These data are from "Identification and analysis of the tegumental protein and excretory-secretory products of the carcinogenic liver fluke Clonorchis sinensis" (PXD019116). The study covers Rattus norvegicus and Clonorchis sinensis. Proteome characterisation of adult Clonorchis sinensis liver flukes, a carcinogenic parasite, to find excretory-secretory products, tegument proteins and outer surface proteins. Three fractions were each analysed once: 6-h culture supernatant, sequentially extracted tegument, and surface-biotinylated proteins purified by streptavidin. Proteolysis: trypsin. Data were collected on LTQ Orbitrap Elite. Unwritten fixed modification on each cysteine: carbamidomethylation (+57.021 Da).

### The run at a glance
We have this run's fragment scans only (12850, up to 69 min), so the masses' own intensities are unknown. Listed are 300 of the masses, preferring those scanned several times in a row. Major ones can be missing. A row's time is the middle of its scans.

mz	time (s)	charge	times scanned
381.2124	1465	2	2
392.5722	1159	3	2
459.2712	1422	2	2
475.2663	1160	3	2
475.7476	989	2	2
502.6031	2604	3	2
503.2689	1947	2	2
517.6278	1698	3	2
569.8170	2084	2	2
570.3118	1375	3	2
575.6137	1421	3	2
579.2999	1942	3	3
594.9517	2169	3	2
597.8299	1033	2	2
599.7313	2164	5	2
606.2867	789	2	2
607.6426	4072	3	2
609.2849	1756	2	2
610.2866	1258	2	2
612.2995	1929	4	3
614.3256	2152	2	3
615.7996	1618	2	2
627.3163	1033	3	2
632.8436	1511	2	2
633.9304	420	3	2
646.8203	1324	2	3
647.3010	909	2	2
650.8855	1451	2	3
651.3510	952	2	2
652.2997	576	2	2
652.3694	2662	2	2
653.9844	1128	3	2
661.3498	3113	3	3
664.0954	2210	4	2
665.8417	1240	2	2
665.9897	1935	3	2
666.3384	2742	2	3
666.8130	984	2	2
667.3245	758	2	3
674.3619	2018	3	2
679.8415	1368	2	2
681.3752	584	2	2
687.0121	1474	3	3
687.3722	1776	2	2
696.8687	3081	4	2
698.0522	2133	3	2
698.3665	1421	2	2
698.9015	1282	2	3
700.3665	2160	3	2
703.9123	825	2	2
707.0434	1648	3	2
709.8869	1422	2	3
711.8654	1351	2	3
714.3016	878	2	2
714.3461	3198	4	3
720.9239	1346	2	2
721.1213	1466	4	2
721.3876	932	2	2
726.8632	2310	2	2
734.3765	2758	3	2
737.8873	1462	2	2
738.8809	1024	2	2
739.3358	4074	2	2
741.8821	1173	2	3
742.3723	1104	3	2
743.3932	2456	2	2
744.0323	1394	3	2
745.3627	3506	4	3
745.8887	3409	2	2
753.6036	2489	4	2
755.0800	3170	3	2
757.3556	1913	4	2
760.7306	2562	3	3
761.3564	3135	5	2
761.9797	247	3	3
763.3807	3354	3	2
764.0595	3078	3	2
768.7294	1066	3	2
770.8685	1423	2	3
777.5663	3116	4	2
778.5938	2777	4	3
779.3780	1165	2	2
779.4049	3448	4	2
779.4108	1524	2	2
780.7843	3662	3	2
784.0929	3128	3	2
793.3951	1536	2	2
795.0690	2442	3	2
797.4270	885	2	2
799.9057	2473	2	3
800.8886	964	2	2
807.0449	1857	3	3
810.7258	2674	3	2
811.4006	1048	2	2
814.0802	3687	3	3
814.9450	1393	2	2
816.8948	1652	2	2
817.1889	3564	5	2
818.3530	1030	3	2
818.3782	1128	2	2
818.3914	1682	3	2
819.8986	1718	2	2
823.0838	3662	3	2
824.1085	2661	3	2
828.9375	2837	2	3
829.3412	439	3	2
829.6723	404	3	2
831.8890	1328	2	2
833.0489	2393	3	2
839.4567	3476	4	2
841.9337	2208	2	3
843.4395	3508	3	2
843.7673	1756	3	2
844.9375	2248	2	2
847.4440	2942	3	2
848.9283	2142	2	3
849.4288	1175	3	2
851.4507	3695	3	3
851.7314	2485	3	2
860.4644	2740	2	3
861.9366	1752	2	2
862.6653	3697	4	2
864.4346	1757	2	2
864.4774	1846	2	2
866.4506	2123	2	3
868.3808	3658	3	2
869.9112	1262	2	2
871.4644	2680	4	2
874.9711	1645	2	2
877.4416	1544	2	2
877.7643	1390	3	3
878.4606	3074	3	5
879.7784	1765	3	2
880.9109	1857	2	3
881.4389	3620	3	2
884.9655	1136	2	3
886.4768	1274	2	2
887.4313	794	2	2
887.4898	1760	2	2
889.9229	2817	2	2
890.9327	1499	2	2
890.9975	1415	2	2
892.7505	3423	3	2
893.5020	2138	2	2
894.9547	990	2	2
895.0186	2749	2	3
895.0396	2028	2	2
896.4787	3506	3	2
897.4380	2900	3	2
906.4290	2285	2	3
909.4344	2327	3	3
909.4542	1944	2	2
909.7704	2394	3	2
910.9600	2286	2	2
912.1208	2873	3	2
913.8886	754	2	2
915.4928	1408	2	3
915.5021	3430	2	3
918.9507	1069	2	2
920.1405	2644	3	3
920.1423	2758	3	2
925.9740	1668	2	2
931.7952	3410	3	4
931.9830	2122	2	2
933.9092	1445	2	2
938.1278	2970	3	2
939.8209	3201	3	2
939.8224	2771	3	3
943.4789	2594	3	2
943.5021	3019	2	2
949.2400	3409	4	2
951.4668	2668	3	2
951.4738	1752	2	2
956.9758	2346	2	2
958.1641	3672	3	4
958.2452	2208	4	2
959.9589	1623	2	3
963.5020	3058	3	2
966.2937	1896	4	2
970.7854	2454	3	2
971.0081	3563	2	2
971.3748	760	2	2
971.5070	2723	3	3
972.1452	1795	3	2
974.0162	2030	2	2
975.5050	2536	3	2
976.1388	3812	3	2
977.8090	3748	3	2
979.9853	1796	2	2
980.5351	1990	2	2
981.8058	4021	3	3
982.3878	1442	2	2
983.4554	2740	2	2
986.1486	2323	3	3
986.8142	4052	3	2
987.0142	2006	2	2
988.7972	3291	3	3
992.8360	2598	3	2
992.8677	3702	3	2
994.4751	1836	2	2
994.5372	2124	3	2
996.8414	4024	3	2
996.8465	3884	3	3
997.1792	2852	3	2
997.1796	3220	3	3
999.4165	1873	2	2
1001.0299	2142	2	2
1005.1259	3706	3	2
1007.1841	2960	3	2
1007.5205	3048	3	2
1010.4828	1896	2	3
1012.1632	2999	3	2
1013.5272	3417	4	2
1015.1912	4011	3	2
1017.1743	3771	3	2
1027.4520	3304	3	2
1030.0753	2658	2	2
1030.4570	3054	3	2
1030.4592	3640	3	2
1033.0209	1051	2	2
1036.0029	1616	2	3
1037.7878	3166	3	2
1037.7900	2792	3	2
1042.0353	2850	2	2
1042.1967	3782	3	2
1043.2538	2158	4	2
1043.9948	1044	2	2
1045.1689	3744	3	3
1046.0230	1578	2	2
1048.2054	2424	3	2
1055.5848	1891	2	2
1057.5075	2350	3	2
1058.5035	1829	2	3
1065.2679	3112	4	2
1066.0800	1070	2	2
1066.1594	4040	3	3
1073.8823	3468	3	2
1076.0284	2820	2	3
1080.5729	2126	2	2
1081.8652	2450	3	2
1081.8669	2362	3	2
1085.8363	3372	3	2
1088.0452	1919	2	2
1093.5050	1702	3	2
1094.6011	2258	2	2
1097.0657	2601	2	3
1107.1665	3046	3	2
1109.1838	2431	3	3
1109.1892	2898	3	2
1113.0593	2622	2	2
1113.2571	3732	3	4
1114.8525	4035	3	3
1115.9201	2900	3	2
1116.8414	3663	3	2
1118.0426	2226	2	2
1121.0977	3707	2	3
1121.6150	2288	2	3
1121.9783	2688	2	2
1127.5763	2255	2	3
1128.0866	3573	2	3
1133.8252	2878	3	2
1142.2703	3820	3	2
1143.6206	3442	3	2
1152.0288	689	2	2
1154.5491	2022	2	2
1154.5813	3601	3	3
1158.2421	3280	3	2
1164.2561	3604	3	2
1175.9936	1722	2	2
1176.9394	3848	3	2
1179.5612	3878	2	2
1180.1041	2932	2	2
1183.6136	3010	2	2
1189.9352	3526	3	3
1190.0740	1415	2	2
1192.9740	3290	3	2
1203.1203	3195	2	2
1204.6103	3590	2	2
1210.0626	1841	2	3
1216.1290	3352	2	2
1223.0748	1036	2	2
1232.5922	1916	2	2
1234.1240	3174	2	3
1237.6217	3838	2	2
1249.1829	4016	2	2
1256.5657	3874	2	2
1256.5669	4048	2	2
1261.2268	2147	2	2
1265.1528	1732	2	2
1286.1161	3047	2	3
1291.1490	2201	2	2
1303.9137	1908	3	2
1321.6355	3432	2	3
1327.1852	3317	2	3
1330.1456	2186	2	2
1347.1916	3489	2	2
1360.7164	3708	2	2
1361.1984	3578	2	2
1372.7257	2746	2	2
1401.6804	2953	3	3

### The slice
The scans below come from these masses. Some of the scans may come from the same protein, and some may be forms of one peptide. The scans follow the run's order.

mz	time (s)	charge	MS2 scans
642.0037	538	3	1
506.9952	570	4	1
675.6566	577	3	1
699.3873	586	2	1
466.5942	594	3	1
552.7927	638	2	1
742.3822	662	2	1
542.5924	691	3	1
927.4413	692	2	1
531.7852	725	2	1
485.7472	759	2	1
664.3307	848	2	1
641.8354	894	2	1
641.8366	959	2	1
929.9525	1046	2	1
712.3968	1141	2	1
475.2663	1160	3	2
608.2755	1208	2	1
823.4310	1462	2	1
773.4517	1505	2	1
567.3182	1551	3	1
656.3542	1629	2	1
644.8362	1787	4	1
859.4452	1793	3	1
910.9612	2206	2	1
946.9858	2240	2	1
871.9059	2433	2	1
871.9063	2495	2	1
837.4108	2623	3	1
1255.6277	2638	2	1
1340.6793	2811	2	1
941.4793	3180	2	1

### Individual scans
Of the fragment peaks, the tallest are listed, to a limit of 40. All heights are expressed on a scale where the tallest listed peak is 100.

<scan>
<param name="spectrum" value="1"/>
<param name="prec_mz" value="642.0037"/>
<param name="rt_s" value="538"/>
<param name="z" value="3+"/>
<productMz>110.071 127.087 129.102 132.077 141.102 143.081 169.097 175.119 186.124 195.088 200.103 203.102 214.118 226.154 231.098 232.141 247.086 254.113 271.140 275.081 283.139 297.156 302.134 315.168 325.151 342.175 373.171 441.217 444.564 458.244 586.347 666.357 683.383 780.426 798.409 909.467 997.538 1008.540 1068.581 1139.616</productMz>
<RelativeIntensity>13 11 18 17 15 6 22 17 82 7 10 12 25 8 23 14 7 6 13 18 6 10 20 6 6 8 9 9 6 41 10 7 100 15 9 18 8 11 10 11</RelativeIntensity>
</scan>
Peaks accounted for:
y1+ +R	175.119
y2+ +G	232.141
y6+	683.383
y7+ +D	798.409
y9+ +AK	997.538
y10+ +A	1068.581
y11+ +A	1139.616
b2+ +NV	214.118
b3+ +T	315.168
y6-NH3+	666.357
b3-H2O+	297.156
a2+	186.124
int AA	143.081
int AQ	200.103
int TE-CO	203.102
int PK	226.154
int TE	231.098
int AAQ	271.140
int TEA	302.134
int AAAQ	342.175
int TEAA	373.171
Interpretation: NVTEAAAQAAAKDPKPEGR
Probability correct: 0.99
Other possibilities: none
Source protein: Propionyl-CoA carboxylase alpha chain (CLF_112356, G7YW97)

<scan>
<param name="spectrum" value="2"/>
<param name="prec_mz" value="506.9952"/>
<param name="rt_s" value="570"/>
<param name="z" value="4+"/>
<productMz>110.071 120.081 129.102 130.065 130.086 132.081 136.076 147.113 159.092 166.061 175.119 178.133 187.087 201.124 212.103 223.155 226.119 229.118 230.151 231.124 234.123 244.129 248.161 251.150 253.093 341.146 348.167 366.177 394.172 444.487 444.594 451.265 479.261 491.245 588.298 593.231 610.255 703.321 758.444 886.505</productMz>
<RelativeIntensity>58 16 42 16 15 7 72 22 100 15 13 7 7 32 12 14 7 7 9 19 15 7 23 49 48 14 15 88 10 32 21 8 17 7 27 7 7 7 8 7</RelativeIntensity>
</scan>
Peaks accounted for:
y1+ +K	147.113
y2+ +T	248.161
y4+ +NE	491.245
y5+ +P	588.298
y6+ +D	703.321
b2+ +LH	251.150
b3+ +D	366.177
b4+ +I	479.261
y1-H2O+	129.102
y1-NH3+	130.086
y2-H2O+	230.151
b3-H2O+	348.167
a2+	223.155
a4+	451.265
int DI-CO	201.124
int PN	212.103
int DI	229.118
int DK	244.129
int HD	253.093
int PNE	341.146
imm. H	110.071
imm. Y	136.076
imm. W	159.092
Interpretation: LHDIYWNDKHDPNETK
Probability correct: 0.99
Other possibilities: none
Source protein: Propionyl-CoA carboxylase alpha chain (CLF_112356, G7YW97)

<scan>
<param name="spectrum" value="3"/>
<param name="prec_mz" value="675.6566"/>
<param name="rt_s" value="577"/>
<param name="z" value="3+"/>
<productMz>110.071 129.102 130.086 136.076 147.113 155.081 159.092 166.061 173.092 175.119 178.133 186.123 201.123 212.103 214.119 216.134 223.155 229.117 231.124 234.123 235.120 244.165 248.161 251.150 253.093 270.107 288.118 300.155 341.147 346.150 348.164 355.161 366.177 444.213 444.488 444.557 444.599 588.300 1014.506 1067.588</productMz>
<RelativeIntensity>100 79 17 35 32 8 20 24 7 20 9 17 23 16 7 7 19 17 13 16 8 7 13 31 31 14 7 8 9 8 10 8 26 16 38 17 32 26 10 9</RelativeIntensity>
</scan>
Same neutral mass as scan 2, at another charge and at about the same time. Recurring here: that scan's b2+, b3+, y1+, y2+ and y5+.
Peaks accounted for:
y1+ +K	147.113
y2+ +T	248.161
y5+ +PNE	588.300
b2+ +LH	251.150
b3+ +D	366.177
y1-H2O+	129.102
y1-NH3+	130.086
b3-H2O+	348.164
a2+	223.155
int DI-CO	201.123
int PN	212.103
int DI	229.117
int HD	253.093
int PNE	341.147
imm. H	110.071
imm. Y	136.076
imm. W	159.092
Interpretation: LHDIYWNDKHDPNETK
Probability correct: 0.90
Other possibilities: none
Source protein: Propionyl-CoA carboxylase alpha chain (CLF_112356, G7YW97)

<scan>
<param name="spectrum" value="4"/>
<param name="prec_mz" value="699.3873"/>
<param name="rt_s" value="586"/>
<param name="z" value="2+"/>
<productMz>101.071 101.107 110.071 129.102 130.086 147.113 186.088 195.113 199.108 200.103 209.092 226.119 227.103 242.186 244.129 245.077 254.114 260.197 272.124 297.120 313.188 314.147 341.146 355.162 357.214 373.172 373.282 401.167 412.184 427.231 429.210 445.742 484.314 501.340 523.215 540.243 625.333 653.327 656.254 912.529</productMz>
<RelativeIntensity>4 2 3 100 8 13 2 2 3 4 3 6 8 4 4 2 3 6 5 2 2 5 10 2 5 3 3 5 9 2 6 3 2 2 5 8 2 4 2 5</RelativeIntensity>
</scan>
Peaks accounted for:
y1+ +K	147.113
y2+ +L	260.197
y3+ +L	373.282
y4+ +Q	501.340
b2+ +IK	242.186
b3+ +D	357.214
y1-H2O+	129.102
y1-NH3+	130.086
y4-NH3+	484.314
imm. Q	101.071
imm. K	101.107
Interpretation: IKDEPENAQLLK
Probability correct: 0.99
Other possibilities: none
Source protein: Cytochrome c oxidase subunit 5B mitochondrial (CSKR_112279, A0A8T1M1V6)

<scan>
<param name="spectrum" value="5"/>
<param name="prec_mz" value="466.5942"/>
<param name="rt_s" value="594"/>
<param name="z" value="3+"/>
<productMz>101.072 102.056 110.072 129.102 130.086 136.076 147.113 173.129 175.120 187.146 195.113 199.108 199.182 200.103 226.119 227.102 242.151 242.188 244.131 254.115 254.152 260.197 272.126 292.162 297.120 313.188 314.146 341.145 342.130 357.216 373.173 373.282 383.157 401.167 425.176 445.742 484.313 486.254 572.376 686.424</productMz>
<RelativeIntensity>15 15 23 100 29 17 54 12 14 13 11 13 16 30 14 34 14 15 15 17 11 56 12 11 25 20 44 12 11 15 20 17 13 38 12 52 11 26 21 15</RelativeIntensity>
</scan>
Same neutral mass as scan 4, at another charge and at about the same time. Shared peaks include that scan's b2+, b3+, y1+, y2+ and y3+.
Peaks accounted for:
y1+ +K	147.113
y2+ +L	260.197
y3+ +L	373.282
y3++	187.146
y5+ +AQ	572.376
y6+ +N	686.424
b2+ +IK	242.188
b3+ +D	357.216
b4+ +E	486.254
b5++ +P	292.162
y1-H2O+	129.102
y1-NH3+	130.086
y4-NH3+	484.313
int AQL	313.188
int NAQ	314.146
int PEN	341.145
int DEP	342.130
int KDE	373.173
imm. Q	101.072
imm. E	102.056
Interpretation: IKDEPENAQLLK
Probability correct: 0.99
Other possibilities: none
Source protein: Cytochrome c oxidase subunit 5B mitochondrial (CSKR_112279, A0A8T1M1V6)

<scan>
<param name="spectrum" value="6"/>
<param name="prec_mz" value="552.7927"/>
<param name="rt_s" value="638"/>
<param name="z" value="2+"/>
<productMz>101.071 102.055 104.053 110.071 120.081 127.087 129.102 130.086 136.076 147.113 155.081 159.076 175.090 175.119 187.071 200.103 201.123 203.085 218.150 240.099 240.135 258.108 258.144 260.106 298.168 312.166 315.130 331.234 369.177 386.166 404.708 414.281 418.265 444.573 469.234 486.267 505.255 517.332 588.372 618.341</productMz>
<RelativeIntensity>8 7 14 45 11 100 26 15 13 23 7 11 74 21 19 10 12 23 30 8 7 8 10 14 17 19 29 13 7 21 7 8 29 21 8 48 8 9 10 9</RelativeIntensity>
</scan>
Peaks accounted for:
y1+ +K	147.113
y2+ +A	218.150
y3+ +L	331.234
y4+ +S	418.265
y5+ +V	517.332
y6+ +A	588.372
b2+ +AM	203.085
b3+ +G	260.106
y1-H2O+	129.102
y1-NH3+	130.086
y2-NH3+	201.123
a2+	175.090
int AVS-H2O	240.135
int AVS	258.144
int GEQ	315.130
int GEQA	386.166
imm. Q	101.071
imm. E	102.055
imm. M	104.053
Interpretation: AMGEQAVSLAK
Probability correct: 0.99
Other possibilities: none
Source protein: Propionyl-CoA carboxylase alpha chain (CLF_112356, G7YW97)

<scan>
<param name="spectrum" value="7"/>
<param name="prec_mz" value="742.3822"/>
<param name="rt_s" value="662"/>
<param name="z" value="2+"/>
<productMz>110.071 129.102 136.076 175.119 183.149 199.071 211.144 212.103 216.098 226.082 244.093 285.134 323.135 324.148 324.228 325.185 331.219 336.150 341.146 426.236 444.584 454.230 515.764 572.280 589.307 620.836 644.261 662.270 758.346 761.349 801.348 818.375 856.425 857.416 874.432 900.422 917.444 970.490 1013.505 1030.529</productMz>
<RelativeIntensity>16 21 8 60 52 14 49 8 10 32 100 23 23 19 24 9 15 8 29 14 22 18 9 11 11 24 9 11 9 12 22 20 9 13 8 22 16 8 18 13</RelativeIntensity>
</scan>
Peaks accounted for:
y1+ +R	175.119
y2+ +R	331.219
y4+ +EE	589.307
y6+ +GD	761.349
y7+ +G	818.375
y8+ +V	917.444
y9+ +L	1030.529
y9++	515.764
y11++ +PL	620.836
b2+ +EN	244.093
b3+ +P	341.146
b4+ +L	454.230
y4-NH3+	572.280
y7-NH3+	801.348
y8-NH3+	900.422
y9-NH3+	1013.505
b2-H2O+	226.082
b3-H2O+	323.135
a2+	216.098
a4+	426.236
int PL-CO	183.149
int PL	211.144
int NP	212.103
int PLL	324.228
int NPL	325.185
Interpretation: ENPLLVGGDEERR
Probability correct: 0.99
Other possibilities: none
Source protein: Cytochrome c oxidase subunit 5B mitochondrial (CSKR_112279, A0A8T1M1V6)

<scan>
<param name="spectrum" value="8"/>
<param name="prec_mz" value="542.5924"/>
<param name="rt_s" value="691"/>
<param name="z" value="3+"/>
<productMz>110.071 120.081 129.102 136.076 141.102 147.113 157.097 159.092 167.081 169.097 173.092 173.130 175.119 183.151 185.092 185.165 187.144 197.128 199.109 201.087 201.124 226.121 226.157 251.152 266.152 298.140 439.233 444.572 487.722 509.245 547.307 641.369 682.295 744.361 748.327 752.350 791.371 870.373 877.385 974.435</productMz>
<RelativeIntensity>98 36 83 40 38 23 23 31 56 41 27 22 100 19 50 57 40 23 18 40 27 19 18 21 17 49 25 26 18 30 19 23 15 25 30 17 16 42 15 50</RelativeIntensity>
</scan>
Peaks accounted for:
y1+ +R	175.119
y3+ +YT	439.233
y6+ +GHD	748.327
y7+ +E	877.385
y8+ +P	974.435
y8++	487.722
b2+ +PS	185.092
b2-H2O+	167.081
b3-H2O+	266.152
a2+	157.097
int PAE	298.140
imm. H	110.071
imm. Y	136.076
Interpretation: PSVPAEAPEGHDYTR
Probability correct: 0.90
Other possibilities: none
Source protein: Propionyl-CoA carboxylase alpha chain (CLF_112356, G7YW97)

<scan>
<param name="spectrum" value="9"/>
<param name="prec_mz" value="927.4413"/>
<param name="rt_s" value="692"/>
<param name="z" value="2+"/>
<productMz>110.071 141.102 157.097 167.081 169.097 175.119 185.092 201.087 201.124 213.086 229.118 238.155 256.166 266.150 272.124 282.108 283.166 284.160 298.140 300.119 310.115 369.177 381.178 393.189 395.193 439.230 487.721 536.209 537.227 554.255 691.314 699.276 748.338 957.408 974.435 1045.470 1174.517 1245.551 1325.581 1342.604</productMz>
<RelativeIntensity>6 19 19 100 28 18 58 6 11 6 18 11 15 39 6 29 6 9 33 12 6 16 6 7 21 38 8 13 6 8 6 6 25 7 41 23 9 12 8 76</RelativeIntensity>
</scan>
Relative to scan 8, the neutral mass is about 228.11 Da heavier. Shared peaks include that scan's y1+, y3+, y6+, y8+ and y8++.
Peaks accounted for:
y1+ +R	175.119
y3+ +YT	439.230
y4+ +D	554.255
y5+ +H	691.314
y6+ +G	748.338
y8+ +PE	974.435
y8++	487.721
y9+ +A	1045.470
y10+ +E	1174.517
y11+ +A	1245.551
y12+ +P	1342.604
b2+ +LD	229.118
y4-NH3+	537.227
y8-NH3+	957.408
y12-NH3+	1325.581
b4-H2O+	395.193
a2+	201.124
int PA-CO	141.102
int PS-CO	157.097
int PS-H2O	167.081
int PA	169.097
int PS	185.092
int AE	201.087
int DP	213.086
int PSV-H2O	266.150
int AEA	272.124
int DPS-H2O	282.108
int PSV	284.160
int PAE	298.140
int DPS	300.119
int GHD	310.115
int PAEA	369.177
int PEGHD	536.209
int PEGHDY	699.276
imm. H	110.071
Interpretation: LDPSVPAEAPEGHDYTR
Probability correct: 0.99
Other possibilities: none
Source protein: Propionyl-CoA carboxylase alpha chain (CLF_112356, G7YW97)

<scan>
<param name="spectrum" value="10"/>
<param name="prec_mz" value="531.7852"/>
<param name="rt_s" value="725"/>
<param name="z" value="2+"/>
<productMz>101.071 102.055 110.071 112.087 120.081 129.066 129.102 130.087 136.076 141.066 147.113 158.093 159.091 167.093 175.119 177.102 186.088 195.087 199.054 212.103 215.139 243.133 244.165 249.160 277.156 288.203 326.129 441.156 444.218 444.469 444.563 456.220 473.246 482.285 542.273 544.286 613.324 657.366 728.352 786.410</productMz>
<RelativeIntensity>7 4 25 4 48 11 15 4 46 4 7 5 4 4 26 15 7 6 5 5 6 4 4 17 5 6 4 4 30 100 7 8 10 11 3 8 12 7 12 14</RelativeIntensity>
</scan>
Peaks accounted for:
y1+ +R	175.119
y4+ +PNS	473.246
y5+ +A	544.286
y6+ +L	657.366
y7+ +E	786.410
b2+ +YL	277.156
y1-NH3+	158.093
y4-NH3+	456.220
a2+	249.160
imm. E	102.055
imm. R-NH3	112.087
imm. Y	136.076
Interpretation: YLELAPNSR
Probability correct: 0.99
Other possibilities: none
Source protein: Cytochrome c oxidase subunit 5B mitochondrial (CSKR_112279, A0A8T1M1V6)

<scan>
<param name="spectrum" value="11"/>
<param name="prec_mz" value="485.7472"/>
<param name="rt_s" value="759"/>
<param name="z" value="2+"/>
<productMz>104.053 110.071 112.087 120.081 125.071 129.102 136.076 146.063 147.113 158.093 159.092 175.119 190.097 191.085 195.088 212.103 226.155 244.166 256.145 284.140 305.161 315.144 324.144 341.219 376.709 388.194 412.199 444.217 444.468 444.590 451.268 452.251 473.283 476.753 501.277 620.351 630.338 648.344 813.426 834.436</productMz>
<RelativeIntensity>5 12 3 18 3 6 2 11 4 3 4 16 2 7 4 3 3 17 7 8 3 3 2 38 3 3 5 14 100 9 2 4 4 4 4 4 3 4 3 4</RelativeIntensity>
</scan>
Peaks accounted for:
y1+ +K	147.113
y2+ +P	244.166
y3+ +P	341.219
y6++ +PWQ	376.709
y1-H2O+	129.102
y2-H2O+	226.155
y4-H2O+	451.268
y4-NH3+	452.251
a2+	191.085
int PWQ	412.199
imm. M	104.053
imm. W	159.092
Interpretation: MSPWQPPK
Probability correct: 0.98
Other possibilities: none
Source protein: Propionyl-CoA carboxylase alpha chain (CLF_112356, G7YW97)

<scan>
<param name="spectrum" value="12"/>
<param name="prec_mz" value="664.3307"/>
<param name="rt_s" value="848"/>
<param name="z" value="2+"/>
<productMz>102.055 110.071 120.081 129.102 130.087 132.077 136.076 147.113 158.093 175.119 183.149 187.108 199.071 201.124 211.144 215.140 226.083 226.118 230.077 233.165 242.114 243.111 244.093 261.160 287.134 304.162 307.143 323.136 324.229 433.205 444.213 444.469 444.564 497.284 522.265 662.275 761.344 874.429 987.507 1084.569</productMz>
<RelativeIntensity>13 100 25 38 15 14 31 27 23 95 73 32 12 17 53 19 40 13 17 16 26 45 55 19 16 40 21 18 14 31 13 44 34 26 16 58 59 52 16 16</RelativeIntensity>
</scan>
Compared with scan 7, this peptide measures about 156.10 Da lighter. Shared peaks include that scan's b2+ and y1+. Shifted by that mass: scan 7's y4+ to 433.205 (y3+ here), y7+ to 662.275 (y6+ here), y8+ to 761.344 (y7+ here), y9+ to 874.429 (y8+ here).
Peaks accounted for:
y1+ +R	175.119
y2+ +E	304.162
y3+ +E	433.205
y6+ +GGD	662.275
y7+ +V	761.344
y8+ +L	874.429
y9+ +L	987.507
y10+ +P	1084.569
b2+ +EN	244.093
y1-NH3+	158.093
y2-NH3+	287.134
b2-H2O+	226.083
b3-H2O+	323.136
a1+	102.055
int PL-CO	183.149
int PL	211.144
int GGD	230.077
int PLL	324.229
Interpretation: ENPLLVGGDEER
Probability correct: 0.99
Other possibilities: none
Source protein: Cytochrome c oxidase subunit 5B mitochondrial (CSKR_112279, A0A8T1M1V6)

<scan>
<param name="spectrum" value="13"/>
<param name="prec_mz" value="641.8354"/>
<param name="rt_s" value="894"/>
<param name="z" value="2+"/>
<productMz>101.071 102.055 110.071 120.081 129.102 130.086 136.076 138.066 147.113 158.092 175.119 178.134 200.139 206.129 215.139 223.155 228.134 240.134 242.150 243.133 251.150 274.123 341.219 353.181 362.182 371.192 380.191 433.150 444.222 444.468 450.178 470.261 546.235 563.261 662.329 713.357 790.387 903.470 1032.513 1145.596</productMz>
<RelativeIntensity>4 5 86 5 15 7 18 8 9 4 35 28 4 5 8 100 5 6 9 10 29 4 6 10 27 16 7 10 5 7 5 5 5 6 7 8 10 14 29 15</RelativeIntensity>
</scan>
Peaks accounted for:
y1+ +R	175.119
y3+ +CD	450.178
y4+ +L	563.261
y5+ +V	662.329
y6+ +Q	790.387
y7+ +I	903.470
y8+ +E	1032.513
y9+ +I	1145.596
b2+ +HI	251.150
b3+ +E	380.191
y1-NH3+	158.092
y3-NH3+	433.150
y4-NH3+	546.235
b3-H2O+	362.182
a2+	223.155
int QV-CO	200.139
int IE-CO	215.139
int QV	228.134
int IQ	242.150
int IE	243.133
int LC	274.123
int IQV	341.219
int EIQ-H2O	353.181
int EIQ	371.192
int EIQV	470.261
imm. Q	101.071
imm. E	102.055
imm. H	110.071
Interpretation: HIEIQVLCDR
Probability correct: 0.99
Other possibilities: none
Source protein: Propionyl-CoA carboxylase alpha chain (CLF_112356, G7YW97)

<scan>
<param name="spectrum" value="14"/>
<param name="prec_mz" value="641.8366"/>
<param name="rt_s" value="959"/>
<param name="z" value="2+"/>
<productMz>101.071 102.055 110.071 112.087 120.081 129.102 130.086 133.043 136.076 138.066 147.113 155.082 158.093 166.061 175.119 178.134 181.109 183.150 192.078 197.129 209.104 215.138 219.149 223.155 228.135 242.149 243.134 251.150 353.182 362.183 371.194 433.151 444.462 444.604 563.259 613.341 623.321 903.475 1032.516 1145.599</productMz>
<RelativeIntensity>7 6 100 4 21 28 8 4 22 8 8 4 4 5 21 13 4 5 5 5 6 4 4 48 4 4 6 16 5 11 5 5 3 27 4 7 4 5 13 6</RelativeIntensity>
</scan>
Same precursor as scan 13. The peaks in common include that scan's b2+, y1+, y4+, y7+, y8+ and y9+.
Peaks accounted for:
y1+ +R	175.119
y4+ +LCD	563.259
y7+ +IQV	903.475
y8+ +E	1032.516
y9+ +I	1145.599
b2+ +HI	251.150
y1-NH3+	158.093
y3-NH3+	433.151
b3-H2O+	362.183
a2+	223.155
int IE-CO	215.138
int QV	228.135
int IQ	242.149
int IE	243.134
int EIQ-H2O	353.182
int EIQ	371.194
imm. Q	101.071
imm. E	102.055
imm. H	110.071
imm. R-NH3	112.087
imm. C(cam)	133.043
Interpretation: HIEIQVLCDR
Probability correct: 0.99
Other possibilities: none
Source protein: Propionyl-CoA carboxylase alpha chain (CLF_112356, G7YW97)

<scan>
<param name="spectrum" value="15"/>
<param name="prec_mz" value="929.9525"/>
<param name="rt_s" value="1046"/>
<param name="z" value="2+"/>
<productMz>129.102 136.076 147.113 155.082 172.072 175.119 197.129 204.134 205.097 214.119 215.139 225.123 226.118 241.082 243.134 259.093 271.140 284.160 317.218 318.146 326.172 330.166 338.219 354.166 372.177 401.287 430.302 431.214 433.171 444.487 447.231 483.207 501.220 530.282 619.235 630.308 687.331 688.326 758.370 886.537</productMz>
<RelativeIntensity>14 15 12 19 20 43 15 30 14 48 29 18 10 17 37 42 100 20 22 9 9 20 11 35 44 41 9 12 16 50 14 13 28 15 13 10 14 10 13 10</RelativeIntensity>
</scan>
Peaks accounted for:
y1+ +K	147.113
y6+	630.308
y7+ +G	687.331
y8+ +A	758.370
b2+ +VN	214.119
b3+ +G	271.140
y1-H2O+	129.102
int AGP	226.118
int PGY	318.146
int PGYD	433.171
int PGYDGE	619.235
imm. Y	136.076
Interpretation: VNGIPGYDGEVAGPDEAAK
Probability correct: 0.90
Other possibilities: none
Source protein: Propionyl-CoA carboxylase alpha chain (CLF_112356, G7YW97)

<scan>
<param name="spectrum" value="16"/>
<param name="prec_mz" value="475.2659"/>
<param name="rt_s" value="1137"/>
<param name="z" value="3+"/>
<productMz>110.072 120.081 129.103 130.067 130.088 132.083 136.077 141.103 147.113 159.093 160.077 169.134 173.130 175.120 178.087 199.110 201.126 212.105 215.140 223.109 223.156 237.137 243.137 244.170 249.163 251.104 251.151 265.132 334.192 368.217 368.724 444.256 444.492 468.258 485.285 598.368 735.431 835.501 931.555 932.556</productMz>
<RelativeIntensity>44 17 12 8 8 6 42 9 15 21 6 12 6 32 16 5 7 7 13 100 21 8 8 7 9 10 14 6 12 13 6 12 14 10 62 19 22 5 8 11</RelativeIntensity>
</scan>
Peaks accounted for:
y1+ +R	175.120
y4+ +PNV	485.285
y5+ +I	598.368
y6+ +H	735.431
y6++	368.217
y8+ +PV	931.555
b2+ +SY	251.104
y4-NH3+	468.258
a2+	223.109
int PN	212.105
int IE-CO	215.140
int HI-CO	223.156
int VH	237.137
int IE	243.137
int HI	251.151
int PVH	334.192
imm. H	110.072
imm. Y	136.077
Interpretation: SYIEPVHIPNVR
Probability correct: 0.99
Other possibilities: none
Source protein: Propionyl-CoA carboxylase alpha chain (CLF_112356, G7YW97)

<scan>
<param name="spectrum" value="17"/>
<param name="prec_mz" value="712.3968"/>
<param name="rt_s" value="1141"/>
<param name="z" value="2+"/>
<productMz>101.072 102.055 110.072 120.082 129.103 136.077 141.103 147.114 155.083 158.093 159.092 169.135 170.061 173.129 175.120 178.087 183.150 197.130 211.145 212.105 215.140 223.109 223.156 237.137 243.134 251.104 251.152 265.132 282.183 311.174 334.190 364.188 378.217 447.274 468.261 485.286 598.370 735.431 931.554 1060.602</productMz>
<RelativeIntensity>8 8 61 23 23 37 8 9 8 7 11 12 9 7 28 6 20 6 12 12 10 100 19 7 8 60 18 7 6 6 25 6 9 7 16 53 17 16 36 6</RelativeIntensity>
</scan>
The same neutral mass as scan 16, in a different charge state and at about the same time. Recurring here: scan 16's b2+, y1+, y4+, y5+, y6+ and y8+.
Peaks accounted for:
y1+ +R	175.120
y4+ +PNV	485.286
y5+ +I	598.370
y6+ +H	735.431
y8+ +PV	931.554
y9+ +E	1060.602
b2+ +SY	251.104
b3+ +I	364.188
y1-NH3+	158.093
y4-NH3+	468.261
a2+	223.109
int PV-CO	169.135
int IP-CO	183.150
int PV	197.130
int IP	211.145
int PN	212.105
int IE-CO	215.140
int HI-CO	223.156
int VH	237.137
int IE	243.134
int HI	251.152
int PNV	311.174
int PVH	334.190
int PVHI	447.274
imm. E	102.055
imm. H	110.072
imm. Y	136.077
Interpretation: SYIEPVHIPNVR
Probability correct: 0.99
Other possibilities: none
Source protein: Propionyl-CoA carboxylase alpha chain (CLF_112356, G7YW97)

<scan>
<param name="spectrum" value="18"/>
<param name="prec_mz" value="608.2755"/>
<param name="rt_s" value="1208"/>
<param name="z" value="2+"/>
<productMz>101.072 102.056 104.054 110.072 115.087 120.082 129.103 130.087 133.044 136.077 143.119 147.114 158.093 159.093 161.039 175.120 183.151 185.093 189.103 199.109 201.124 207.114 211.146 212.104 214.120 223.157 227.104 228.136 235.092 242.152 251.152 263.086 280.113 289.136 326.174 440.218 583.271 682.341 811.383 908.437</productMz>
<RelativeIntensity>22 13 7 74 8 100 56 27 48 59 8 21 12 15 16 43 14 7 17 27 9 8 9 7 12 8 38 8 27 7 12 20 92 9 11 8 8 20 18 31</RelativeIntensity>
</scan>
Peaks accounted for:
y1+ +R	175.120
y4+ +NYM	583.271
y5+ +V	682.341
y6+ +E	811.383
y7+ +P	908.437
y1-NH3+	158.093
y2-NH3+	289.136
a1+	133.044
a2+	280.113
int PE-CO	199.109
int VN	214.120
int PE	227.104
int PEV	326.174
int PEVN	440.218
imm. E	102.056
imm. M	104.054
imm. F	120.082
imm. Y	136.077
Interpretation: CFPEVNYMR
Probability correct: 0.99
Other possibilities: none
Source protein: Cytochrome c oxidase subunit 5B mitochondrial (CSKR_112279, A0A8T1M1V6)

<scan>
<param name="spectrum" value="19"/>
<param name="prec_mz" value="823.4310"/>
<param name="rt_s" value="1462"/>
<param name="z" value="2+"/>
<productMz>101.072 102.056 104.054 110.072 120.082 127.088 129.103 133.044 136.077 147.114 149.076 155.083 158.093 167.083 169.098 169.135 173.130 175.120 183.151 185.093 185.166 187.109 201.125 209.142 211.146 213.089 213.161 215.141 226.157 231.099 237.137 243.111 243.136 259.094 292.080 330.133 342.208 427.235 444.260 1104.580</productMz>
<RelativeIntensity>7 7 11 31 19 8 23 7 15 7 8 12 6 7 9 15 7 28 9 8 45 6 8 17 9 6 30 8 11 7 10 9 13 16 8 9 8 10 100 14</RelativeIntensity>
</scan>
Peaks accounted for:
y1+ +R	175.120
y4+ +PAT	444.260
y10+	1104.580
b2+ +VI	213.161
b3+ +E	342.208
y1-NH3+	158.093
y4-NH3+	427.235
a2+	185.166
int PS-H2O	167.083
int AP	169.098
int PS	185.093
int DP	213.089
int IE-CO	215.141
int EE-CO	231.099
int IE	243.136
int EE	259.094
int EEA	330.133
imm. E	102.056
imm. F	120.082
Interpretation: VIEEAPSTFLDPATR
Probability correct: 0.90
Other possibilities: none
Source protein: Propionyl-CoA carboxylase alpha chain (CLF_112356, G7YW97)

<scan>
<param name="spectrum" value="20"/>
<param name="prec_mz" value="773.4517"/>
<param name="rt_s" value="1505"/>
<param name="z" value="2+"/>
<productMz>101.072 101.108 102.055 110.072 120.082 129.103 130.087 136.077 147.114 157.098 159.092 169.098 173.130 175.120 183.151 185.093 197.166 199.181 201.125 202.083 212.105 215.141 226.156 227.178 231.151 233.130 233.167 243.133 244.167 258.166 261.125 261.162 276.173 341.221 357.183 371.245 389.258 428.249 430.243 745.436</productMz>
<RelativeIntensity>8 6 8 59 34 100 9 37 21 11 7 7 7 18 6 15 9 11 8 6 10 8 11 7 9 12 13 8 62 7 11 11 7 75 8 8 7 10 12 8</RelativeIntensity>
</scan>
Peaks accounted for:
y1+ +K	147.114
y2+ +P	244.167
y3+ +P	341.221
y4+ +S	428.249
b2+ +KF	276.173
b3+ +I	389.258
b6+ +LEN	745.436
y1-H2O+	129.103
y1-NH3+	130.087
y2-H2O+	226.156
b2-H2O+	258.166
b3-H2O+	371.245
a1+	101.108
int SP-CO	157.098
int LS-CO	173.130
int SP	185.093
int IL-CO	199.181
int LS	201.125
int NP	212.105
int LE-CO	215.141
int IL	227.178
int PY-CO	233.130
int FI-CO	233.167
int LE	243.133
int PY	261.125
int FI	261.162
imm. E	102.055
imm. F	120.082
imm. Y	136.077
Interpretation: KFILENPYLSPPK
Probability correct: 0.99
Other possibilities: none
Source protein: Cytochrome c oxidase subunit 5B mitochondrial (CSKR_112279, A0A8T1M1V6)

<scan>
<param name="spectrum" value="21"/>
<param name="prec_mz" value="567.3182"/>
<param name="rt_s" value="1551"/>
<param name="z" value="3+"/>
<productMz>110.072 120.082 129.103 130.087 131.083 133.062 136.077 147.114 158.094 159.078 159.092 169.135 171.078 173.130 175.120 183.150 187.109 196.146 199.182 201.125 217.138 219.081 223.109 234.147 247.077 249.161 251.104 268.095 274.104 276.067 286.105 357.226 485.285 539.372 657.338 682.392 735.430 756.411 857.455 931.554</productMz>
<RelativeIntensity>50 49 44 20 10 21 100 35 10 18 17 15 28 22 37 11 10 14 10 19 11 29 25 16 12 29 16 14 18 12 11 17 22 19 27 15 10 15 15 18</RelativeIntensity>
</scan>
Compared with scan 17, this peptide measures about 276.15 Da heavier. The peaks in common include scan 17's y1+, y4+, y6+ and y8+.
Peaks accounted for:
y1+ +R	175.120
y4+ +PNV	485.285
y6+ +HI	735.430
y8+ +PV	931.554
y1-NH3+	158.094
a2+	249.161
imm. H	110.072
imm. Y	136.077
Interpretation: LYSYIEPVHIPNVR
Probability correct: 0.50
Other possibilities: none
Source protein: Propionyl-CoA carboxylase alpha chain (CLF_112356, G7YW97), if the peptide is right

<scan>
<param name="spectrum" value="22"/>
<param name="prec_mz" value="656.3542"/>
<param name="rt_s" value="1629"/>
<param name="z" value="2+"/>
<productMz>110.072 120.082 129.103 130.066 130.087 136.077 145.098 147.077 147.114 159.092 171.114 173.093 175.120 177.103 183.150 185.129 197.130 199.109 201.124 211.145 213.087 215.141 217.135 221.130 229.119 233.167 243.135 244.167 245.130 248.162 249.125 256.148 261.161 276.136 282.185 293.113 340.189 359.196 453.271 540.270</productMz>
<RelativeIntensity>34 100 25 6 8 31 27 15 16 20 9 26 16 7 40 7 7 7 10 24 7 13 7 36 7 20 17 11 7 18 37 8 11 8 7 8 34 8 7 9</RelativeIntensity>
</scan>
Peaks accounted for:
y1+ +K	147.114
y2+ +T	248.162
y4+ +YE	540.270
b2+ +TA	173.093
y1-H2O+	129.103
y1-NH3+	130.087
y3-H2O+	359.196
a2+	145.098
int PIE	340.189
int PIEI	453.271
imm. F	120.082
imm. Y	136.077
Interpretation: TAFPIEIYETK
Probability correct: 0.55
Other possibilities: none
Source protein: Propionyl-CoA carboxylase alpha chain (CLF_112356, G7YW97), if the peptide is right

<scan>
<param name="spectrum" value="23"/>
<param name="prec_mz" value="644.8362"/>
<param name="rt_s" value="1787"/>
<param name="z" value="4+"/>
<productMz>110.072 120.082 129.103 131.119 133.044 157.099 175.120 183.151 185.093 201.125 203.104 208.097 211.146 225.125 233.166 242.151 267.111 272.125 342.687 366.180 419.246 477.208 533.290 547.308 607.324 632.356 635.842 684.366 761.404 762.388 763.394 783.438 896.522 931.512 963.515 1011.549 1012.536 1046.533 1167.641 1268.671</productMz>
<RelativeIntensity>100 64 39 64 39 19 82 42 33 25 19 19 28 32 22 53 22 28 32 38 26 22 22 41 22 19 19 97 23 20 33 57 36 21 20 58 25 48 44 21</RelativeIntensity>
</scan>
Peaks accounted for:
y1+ +R	175.120
y3+ +ML	419.246
y4+ +Q	547.308
y5+ +H	684.366
y5++	342.687
y6+ +V	783.438
y7+ +I	896.522
y8+ +D	1011.549
y10+ +GV	1167.641
b2+ +LQ	242.151
b5+ +VEH	607.324
b2-NH3+	225.125
int GV-CO	129.103
int GV	157.099
int PI-CO	183.151
int TT-H2O	185.093
int TT	203.104
int PI	211.146
int EH	267.111
int GVD	272.125
int VEH	366.180
imm. H	110.072
imm. C(cam)	133.044
Interpretation: LQVEHPITECTTGVDIVHQMLR
Probability correct: 0.99
Other possibilities: none
Source protein: Propionyl-CoA carboxylase alpha chain (CLF_112356, G7YW97)

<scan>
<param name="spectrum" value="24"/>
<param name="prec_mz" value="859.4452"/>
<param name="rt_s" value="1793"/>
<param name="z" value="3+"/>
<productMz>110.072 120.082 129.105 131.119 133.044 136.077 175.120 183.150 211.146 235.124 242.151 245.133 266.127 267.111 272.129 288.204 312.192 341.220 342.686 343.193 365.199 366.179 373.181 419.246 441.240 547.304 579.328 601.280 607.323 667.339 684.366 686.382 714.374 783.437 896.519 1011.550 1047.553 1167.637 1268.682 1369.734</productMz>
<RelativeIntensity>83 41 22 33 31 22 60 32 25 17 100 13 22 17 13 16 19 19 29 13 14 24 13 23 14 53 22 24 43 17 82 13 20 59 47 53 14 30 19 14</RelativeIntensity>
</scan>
Same neutral mass as scan 23, in a different charge state and at about the same time. Shared peaks include scan 23's y3+, y4+, y5+, y5++, y6+, y7+, y8+ and y10+.
Peaks accounted for:
y1+ +R	175.120
y2+ +L	288.204
y3+ +M	419.246
y4+ +Q	547.304
y5+ +H	684.366
y5++	342.686
y6+ +V	783.437
y7+ +I	896.519
y8+ +D	1011.550
y10+ +GV	1167.637
y11+ +T	1268.682
y12+ +T	1369.734
b2+ +LQ	242.151
b3+ +V	341.220
b5+ +EH	607.323
b9+	1047.553
y5-NH3+	667.339
a5+	579.328
int PI-CO	183.150
int PI	211.146
int ML	245.133
int HQ	266.127
int EH	267.111
int PIT	312.192
int VEH	366.179
int PITE	441.240
imm. H	110.072
imm. C(cam)	133.044
Interpretation: LQVEHPITECTTGVDIVHQMLR
Probability correct: 0.99
Other possibilities: none
Source protein: Propionyl-CoA carboxylase alpha chain (CLF_112356, G7YW97)

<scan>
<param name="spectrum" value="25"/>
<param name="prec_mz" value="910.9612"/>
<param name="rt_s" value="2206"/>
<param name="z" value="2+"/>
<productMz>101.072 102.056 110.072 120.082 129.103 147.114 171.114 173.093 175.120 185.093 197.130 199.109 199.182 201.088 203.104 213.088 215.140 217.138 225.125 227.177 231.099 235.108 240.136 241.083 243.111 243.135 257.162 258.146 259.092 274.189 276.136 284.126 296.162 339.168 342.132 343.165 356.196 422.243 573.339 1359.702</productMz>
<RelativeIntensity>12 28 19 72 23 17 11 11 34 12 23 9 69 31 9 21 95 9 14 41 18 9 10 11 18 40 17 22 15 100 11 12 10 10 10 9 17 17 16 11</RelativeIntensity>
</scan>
Peaks accounted for:
y1+ +K	147.114
y3+ +FQ	422.243
b2+ +EL	243.135
y1-H2O+	129.103
y2-H2O+	257.162
y2-NH3+	258.146
b2-H2O+	225.125
b3-H2O+	296.162
a1+	102.056
a2+	215.140
int LNQ	356.196
imm. Q	101.072
imm. F	120.082
Interpretation: ELAETEEELNQLFQK
Probability correct: 0.60
Other possibilities: none
Source protein: Cytochrome c oxidase subunit 5B mitochondrial (CSKR_112279, A0A8T1M1V6), if the peptide is right

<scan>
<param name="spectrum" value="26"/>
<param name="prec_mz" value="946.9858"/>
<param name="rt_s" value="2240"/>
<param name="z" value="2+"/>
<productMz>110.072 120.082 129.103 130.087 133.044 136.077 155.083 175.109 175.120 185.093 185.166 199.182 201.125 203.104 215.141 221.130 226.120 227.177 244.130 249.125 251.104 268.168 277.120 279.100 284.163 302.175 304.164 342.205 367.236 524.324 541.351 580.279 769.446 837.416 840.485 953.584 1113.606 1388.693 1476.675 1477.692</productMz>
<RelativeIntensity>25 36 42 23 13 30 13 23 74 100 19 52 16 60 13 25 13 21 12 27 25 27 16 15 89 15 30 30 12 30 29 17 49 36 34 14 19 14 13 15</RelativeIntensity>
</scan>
Peaks accounted for:
y1+ +R	175.120
y5+	541.351
y7+ +PM	769.446
y8+ +A	840.485
y10+ +CI	1113.606
y13+ +GSM	1388.693
b2+ +II	227.177
b3+ +D	342.205
y5-NH3+	524.324
a2+	199.182
int PGL	268.168
int PGLV	367.236
imm. C(cam)	133.044
imm. Y	136.077
Interpretation: IIDYGSMCIAPMPGLVR
Probability correct: 0.99
Other possibilities: none
Source protein: Propionyl-CoA carboxylase alpha chain (CLF_112356, G7YW97)
Probably co-isolated: TTVITFEFDKEFEER, 2+, precursor 945.97. Ions: b2+ 203.104, b3+ 302.175, y2+ 304.164, y4+ 580.279, y6+ 837.416, y11+ 1476.675

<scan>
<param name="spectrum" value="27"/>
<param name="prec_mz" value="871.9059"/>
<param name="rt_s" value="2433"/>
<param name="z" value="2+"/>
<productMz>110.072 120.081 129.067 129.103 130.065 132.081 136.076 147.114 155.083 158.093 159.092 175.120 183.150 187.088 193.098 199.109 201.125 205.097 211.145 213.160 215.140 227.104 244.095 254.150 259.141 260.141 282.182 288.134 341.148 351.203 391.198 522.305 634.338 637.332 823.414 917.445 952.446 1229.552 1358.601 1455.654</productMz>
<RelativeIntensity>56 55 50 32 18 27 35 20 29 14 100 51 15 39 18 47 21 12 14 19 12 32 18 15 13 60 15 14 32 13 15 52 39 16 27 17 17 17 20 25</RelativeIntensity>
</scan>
Peaks accounted for:
y1+ +R	175.120
y4+ +FVT	522.305
y5+ +D	637.332
y6+ +W	823.414
y7+ +E	952.446
y9+ +NY	1229.552
y10+ +E	1358.601
y11+ +P	1455.654
b2+ +TW	288.134
y1-NH3+	158.093
y2-NH3+	259.141
a2+	260.141
int PE-CO	199.109
int VT	201.125
int PE	227.104
int PEN	341.148
imm. F	120.081
imm. Y	136.076
imm. W	159.092
Interpretation: TWPENYEWDFVTR
Probability correct: 0.99
Other possibilities: none
Source protein: Propionyl-CoA carboxylase alpha chain (CLF_112356, G7YW97)

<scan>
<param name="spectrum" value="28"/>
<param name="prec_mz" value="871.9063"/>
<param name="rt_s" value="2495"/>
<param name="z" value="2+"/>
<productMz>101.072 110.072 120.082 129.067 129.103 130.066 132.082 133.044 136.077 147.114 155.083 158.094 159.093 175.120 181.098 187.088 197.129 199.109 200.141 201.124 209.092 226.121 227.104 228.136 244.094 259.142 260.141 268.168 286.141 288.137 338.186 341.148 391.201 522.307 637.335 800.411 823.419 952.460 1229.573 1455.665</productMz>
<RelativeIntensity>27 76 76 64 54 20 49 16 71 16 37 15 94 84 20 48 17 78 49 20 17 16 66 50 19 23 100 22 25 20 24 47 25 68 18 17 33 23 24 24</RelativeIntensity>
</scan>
Same precursor as scan 27. Shared peaks include scan 27's b2+, y1+, y4+, y5+, y6+, y7+, y9+ and y11+.
Peaks accounted for:
y1+ +R	175.120
y4+ +FVT	522.307
y5+ +D	637.335
y6+ +W	823.419
y7+ +E	952.460
y9+ +NY	1229.573
y11+ +PE	1455.665
b2+ +TW	288.137
y1-NH3+	158.094
y2-NH3+	259.142
a2+	260.141
int PE-CO	199.109
int VT	201.124
int PE-H2O	209.092
int PE	227.104
int EN	244.094
int PEN	341.148
imm. F	120.082
imm. Y	136.077
imm. W	159.093
Interpretation: TWPENYEWDFVTR
Probability correct: 0.99
Other possibilities: none
Source protein: Propionyl-CoA carboxylase alpha chain (CLF_112356, G7YW97)

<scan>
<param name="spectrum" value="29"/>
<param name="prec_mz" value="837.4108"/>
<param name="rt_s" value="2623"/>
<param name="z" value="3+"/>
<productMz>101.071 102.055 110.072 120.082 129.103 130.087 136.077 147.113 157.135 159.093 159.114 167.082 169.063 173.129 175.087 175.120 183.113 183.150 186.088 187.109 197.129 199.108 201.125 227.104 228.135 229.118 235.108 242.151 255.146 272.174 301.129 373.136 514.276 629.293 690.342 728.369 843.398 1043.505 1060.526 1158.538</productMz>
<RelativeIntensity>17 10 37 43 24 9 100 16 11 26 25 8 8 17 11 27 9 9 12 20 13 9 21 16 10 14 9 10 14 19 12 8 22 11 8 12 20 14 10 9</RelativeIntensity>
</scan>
Peaks accounted for:
y1+ +R	175.120
y2+ +P	272.174
y4+ +NQ	514.276
y5+ +D	629.293
y6+ +V	728.369
y7+ +D	843.398
y9+ +SL	1043.505
y10+ +D	1158.538
b2+ +SV	187.109
y2-NH3+	255.146
a2+	159.114
int SL-CO	173.129
int SL-H2O	183.113
int SL	201.125
int DL	229.118
int LQ	242.151
int QED	373.136
imm. Q	101.071
imm. E	102.055
imm. Y	136.077
Interpretation: SVLQEDLYYQLDSLDVDNQPR
Probability correct: 0.90
Other possibilities: none
Source protein: Cytochrome c oxidase subunit 5B mitochondrial (CSKR_112279, A0A8T1M1V6)

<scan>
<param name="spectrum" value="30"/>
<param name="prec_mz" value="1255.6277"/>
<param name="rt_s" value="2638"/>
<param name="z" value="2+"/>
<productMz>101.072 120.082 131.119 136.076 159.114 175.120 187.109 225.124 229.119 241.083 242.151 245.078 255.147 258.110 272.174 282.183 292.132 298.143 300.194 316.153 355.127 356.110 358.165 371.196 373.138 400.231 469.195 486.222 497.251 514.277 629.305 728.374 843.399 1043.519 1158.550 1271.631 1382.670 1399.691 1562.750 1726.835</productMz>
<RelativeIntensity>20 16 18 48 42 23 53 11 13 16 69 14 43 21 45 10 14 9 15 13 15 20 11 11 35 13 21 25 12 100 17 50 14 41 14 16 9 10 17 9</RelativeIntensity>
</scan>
The same neutral mass as scan 29, in a different charge state and at about the same time. Shared peaks include scan 29's y1+, y2+, y4+, y5+, y6+, y7+, y9+ and y10+.
Peaks accounted for:
y1+ +R	175.120
y2+ +P	272.174
y3+ +Q	400.231
y4+ +N	514.277
y5+ +D	629.305
y6+ +V	728.374
y7+ +D	843.399
y9+ +SL	1043.519
y10+ +D	1158.550
y11+ +L	1271.631
y12+ +Q	1399.691
y13+ +Y	1562.750
b2+ +SV	187.109
b3+ +L	300.194
y2-NH3+	255.147
y4-NH3+	497.251
y12-NH3+	1382.670
b3-H2O+	282.183
a2+	159.114
int DL	229.119
int LQ	242.151
int ED	245.078
int QE	258.110
int YQ	292.132
int LDS-H2O	298.143
int LDS	316.153
int QED-H2O	355.127
int EDL	358.165
int LQE	371.196
int QED	373.138
int LQED	486.222
imm. Q	101.072
imm. Y	136.076
Interpretation: SVLQEDLYYQLDSLDVDNQPR
Probability correct: 0.99
Other possibilities: none
Source protein: Cytochrome c oxidase subunit 5B mitochondrial (CSKR_112279, A0A8T1M1V6)

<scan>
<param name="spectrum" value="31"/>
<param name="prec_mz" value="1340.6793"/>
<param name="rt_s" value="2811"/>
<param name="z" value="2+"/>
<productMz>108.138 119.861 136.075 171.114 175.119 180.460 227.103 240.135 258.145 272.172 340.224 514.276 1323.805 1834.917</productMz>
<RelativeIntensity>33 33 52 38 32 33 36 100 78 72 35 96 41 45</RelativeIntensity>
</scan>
Compared with scan 30, the neutral mass is about 170.10 Da heavier. Recurring here: scan 30's y1+, y2+ and y4+.
Peaks accounted for:
y1+ +R	175.119
y2+ +P	272.172
y4+ +NQ	514.276
b2+ +VA	171.114
b3+ +S	258.145
b3-H2O+	240.135
imm. Y	136.075
Interpretation: VASVLQEDLYYQLDSLDVDNQPR
Probability correct: 0.60
Other possibilities: none
Source protein: Cytochrome c oxidase subunit 5B mitochondrial (CSKR_112279, A0A8T1M1V6), if the peptide is right

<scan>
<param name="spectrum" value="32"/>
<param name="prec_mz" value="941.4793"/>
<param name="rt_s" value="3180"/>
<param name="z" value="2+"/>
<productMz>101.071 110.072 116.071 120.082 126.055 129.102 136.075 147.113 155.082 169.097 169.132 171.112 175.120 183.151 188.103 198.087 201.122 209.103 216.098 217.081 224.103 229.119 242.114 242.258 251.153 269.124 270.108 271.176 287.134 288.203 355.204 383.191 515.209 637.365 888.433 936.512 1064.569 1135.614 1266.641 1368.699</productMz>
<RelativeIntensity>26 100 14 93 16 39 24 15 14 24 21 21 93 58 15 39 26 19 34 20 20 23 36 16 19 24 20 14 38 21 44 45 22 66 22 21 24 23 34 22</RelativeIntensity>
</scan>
Peaks accounted for:
y1+ +R	175.120
y2+ +I	288.203
y5+ +SYV	637.365
y8+ +ALD	936.512
y9+ +Q	1064.569
y10+ +A	1135.614
y11+ +M	1266.641
b2+ +QS	216.098
b3+ +A	287.134
y2-NH3+	271.176
b2-H2O+	198.087
b3-H2O+	269.124
b3-NH3+	270.108
b4-NH3+	383.191
a1+	101.071
a2+	188.103
int LD-CO	201.122
int DT	217.081
int LD	229.119
imm. Y	136.075
Interpretation: QSALDTMAQALDSYVIR
Probability correct: 0.99
Other possibilities: none
Source protein: Propionyl-CoA carboxylase alpha chain (CLF_112356, G7YW97)

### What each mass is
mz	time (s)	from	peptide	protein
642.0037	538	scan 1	NVTEAAAQAAAKDPKPEGR	Propionyl-CoA carboxylase alpha chain (G7YW97)
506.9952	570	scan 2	LHDIYWNDKHDPNETK	Propionyl-CoA carboxylase alpha chain (G7YW97)
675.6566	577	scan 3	LHDIYWNDKHDPNETK	Propionyl-CoA carboxylase alpha chain (G7YW97)
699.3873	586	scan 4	IKDEPENAQLLK	Cytochrome c oxidase subunit 5B mitochondrial (A0A8T1M1V6)
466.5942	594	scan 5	IKDEPENAQLLK	Cytochrome c oxidase subunit 5B mitochondrial (A0A8T1M1V6)
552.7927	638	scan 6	AMGEQAVSLAK	Propionyl-CoA carboxylase alpha chain (G7YW97)
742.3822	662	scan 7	ENPLLVGGDEERR	Cytochrome c oxidase subunit 5B mitochondrial (A0A8T1M1V6)
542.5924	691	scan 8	PSVPAEAPEGHDYTR	Propionyl-CoA carboxylase alpha chain (G7YW97)
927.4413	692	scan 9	LDPSVPAEAPEGHDYTR	Propionyl-CoA carboxylase alpha chain (G7YW97)
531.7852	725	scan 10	YLELAPNSR	Cytochrome c oxidase subunit 5B mitochondrial (A0A8T1M1V6)
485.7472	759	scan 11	MSPWQPPK	Propionyl-CoA carboxylase alpha chain (G7YW97)
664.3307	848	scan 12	ENPLLVGGDEER	Cytochrome c oxidase subunit 5B mitochondrial (A0A8T1M1V6)
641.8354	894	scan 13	HIEIQVLCDR	Propionyl-CoA carboxylase alpha chain (G7YW97)
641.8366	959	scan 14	HIEIQVLCDR	Propionyl-CoA carboxylase alpha chain (G7YW97)
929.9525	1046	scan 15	VNGIPGYDGEVAGPDEAAK	Propionyl-CoA carboxylase alpha chain (G7YW97)
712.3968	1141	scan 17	SYIEPVHIPNVR	Propionyl-CoA carboxylase alpha chain (G7YW97)
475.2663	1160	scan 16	SYIEPVHIPNVR	Propionyl-CoA carboxylase alpha chain (G7YW97)
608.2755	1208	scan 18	CFPEVNYMR	Cytochrome c oxidase subunit 5B mitochondrial (A0A8T1M1V6)
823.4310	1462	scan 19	VIEEAPSTFLDPATR	Propionyl-CoA carboxylase alpha chain (G7YW97)
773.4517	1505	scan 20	KFILENPYLSPPK	Cytochrome c oxidase subunit 5B mitochondrial (A0A8T1M1V6)
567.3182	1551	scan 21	LYSYIEPVHIPNVR (uncertain)	Propionyl-CoA carboxylase alpha chain (G7YW97), if the peptide is right
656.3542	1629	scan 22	TAFPIEIYETK (uncertain)	Propionyl-CoA carboxylase alpha chain (G7YW97), if the peptide is right
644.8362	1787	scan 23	LQVEHPITECTTGVDIVHQMLR	Propionyl-CoA carboxylase alpha chain (G7YW97)
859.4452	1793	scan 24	LQVEHPITECTTGVDIVHQMLR	Propionyl-CoA carboxylase alpha chain (G7YW97)
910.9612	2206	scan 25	ELAETEEELNQLFQK (uncertain)	Cytochrome c oxidase subunit 5B mitochondrial (A0A8T1M1V6), if the peptide is right
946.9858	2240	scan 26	IIDYGSMCIAPMPGLVR	Propionyl-CoA carboxylase alpha chain (G7YW97)
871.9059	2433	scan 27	TWPENYEWDFVTR	Propionyl-CoA carboxylase alpha chain (G7YW97)
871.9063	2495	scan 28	TWPENYEWDFVTR	Propionyl-CoA carboxylase alpha chain (G7YW97)
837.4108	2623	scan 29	SVLQEDLYYQLDSLDVDNQPR	Cytochrome c oxidase subunit 5B mitochondrial (A0A8T1M1V6)
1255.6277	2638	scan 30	SVLQEDLYYQLDSLDVDNQPR	Cytochrome c oxidase subunit 5B mitochondrial (A0A8T1M1V6)
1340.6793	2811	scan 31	VASVLQEDLYYQLDSLDVDNQPR (uncertain)	Cytochrome c oxidase subunit 5B mitochondrial (A0A8T1M1V6), if the peptide is right
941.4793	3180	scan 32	QSALDTMAQALDSYVIR	Propionyl-CoA carboxylase alpha chain (G7YW97)

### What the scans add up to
- Scans 1, 2, 3, 6, 8, 9, 11, 13, 14, 15, 16, 17, 19, 23, 24, 26, 27, 28 and 32: 14 peptides of Propionyl-CoA carboxylase alpha chain (CLF_112356, G7YW97). These scans cover residues 48-63, 190-208, 270-279, 300-314, 316-326, 355-376, 420-431, 461-477, 543-572, 586-612 and 691-707 of its 764 residues. Scans 21 and 22 may belong here too.
- Scans 4, 5, 7, 10, 12, 18, 20, 29 and 30: 7 peptides of Cytochrome c oxidase subunit 5B mitochondrial (CSKR_112279, A0A8T1M1V6). These scans cover residues 37-49, 62-104, 110-118 and 155-166 of its 220 residues. Scans 25 and 31 may belong here too.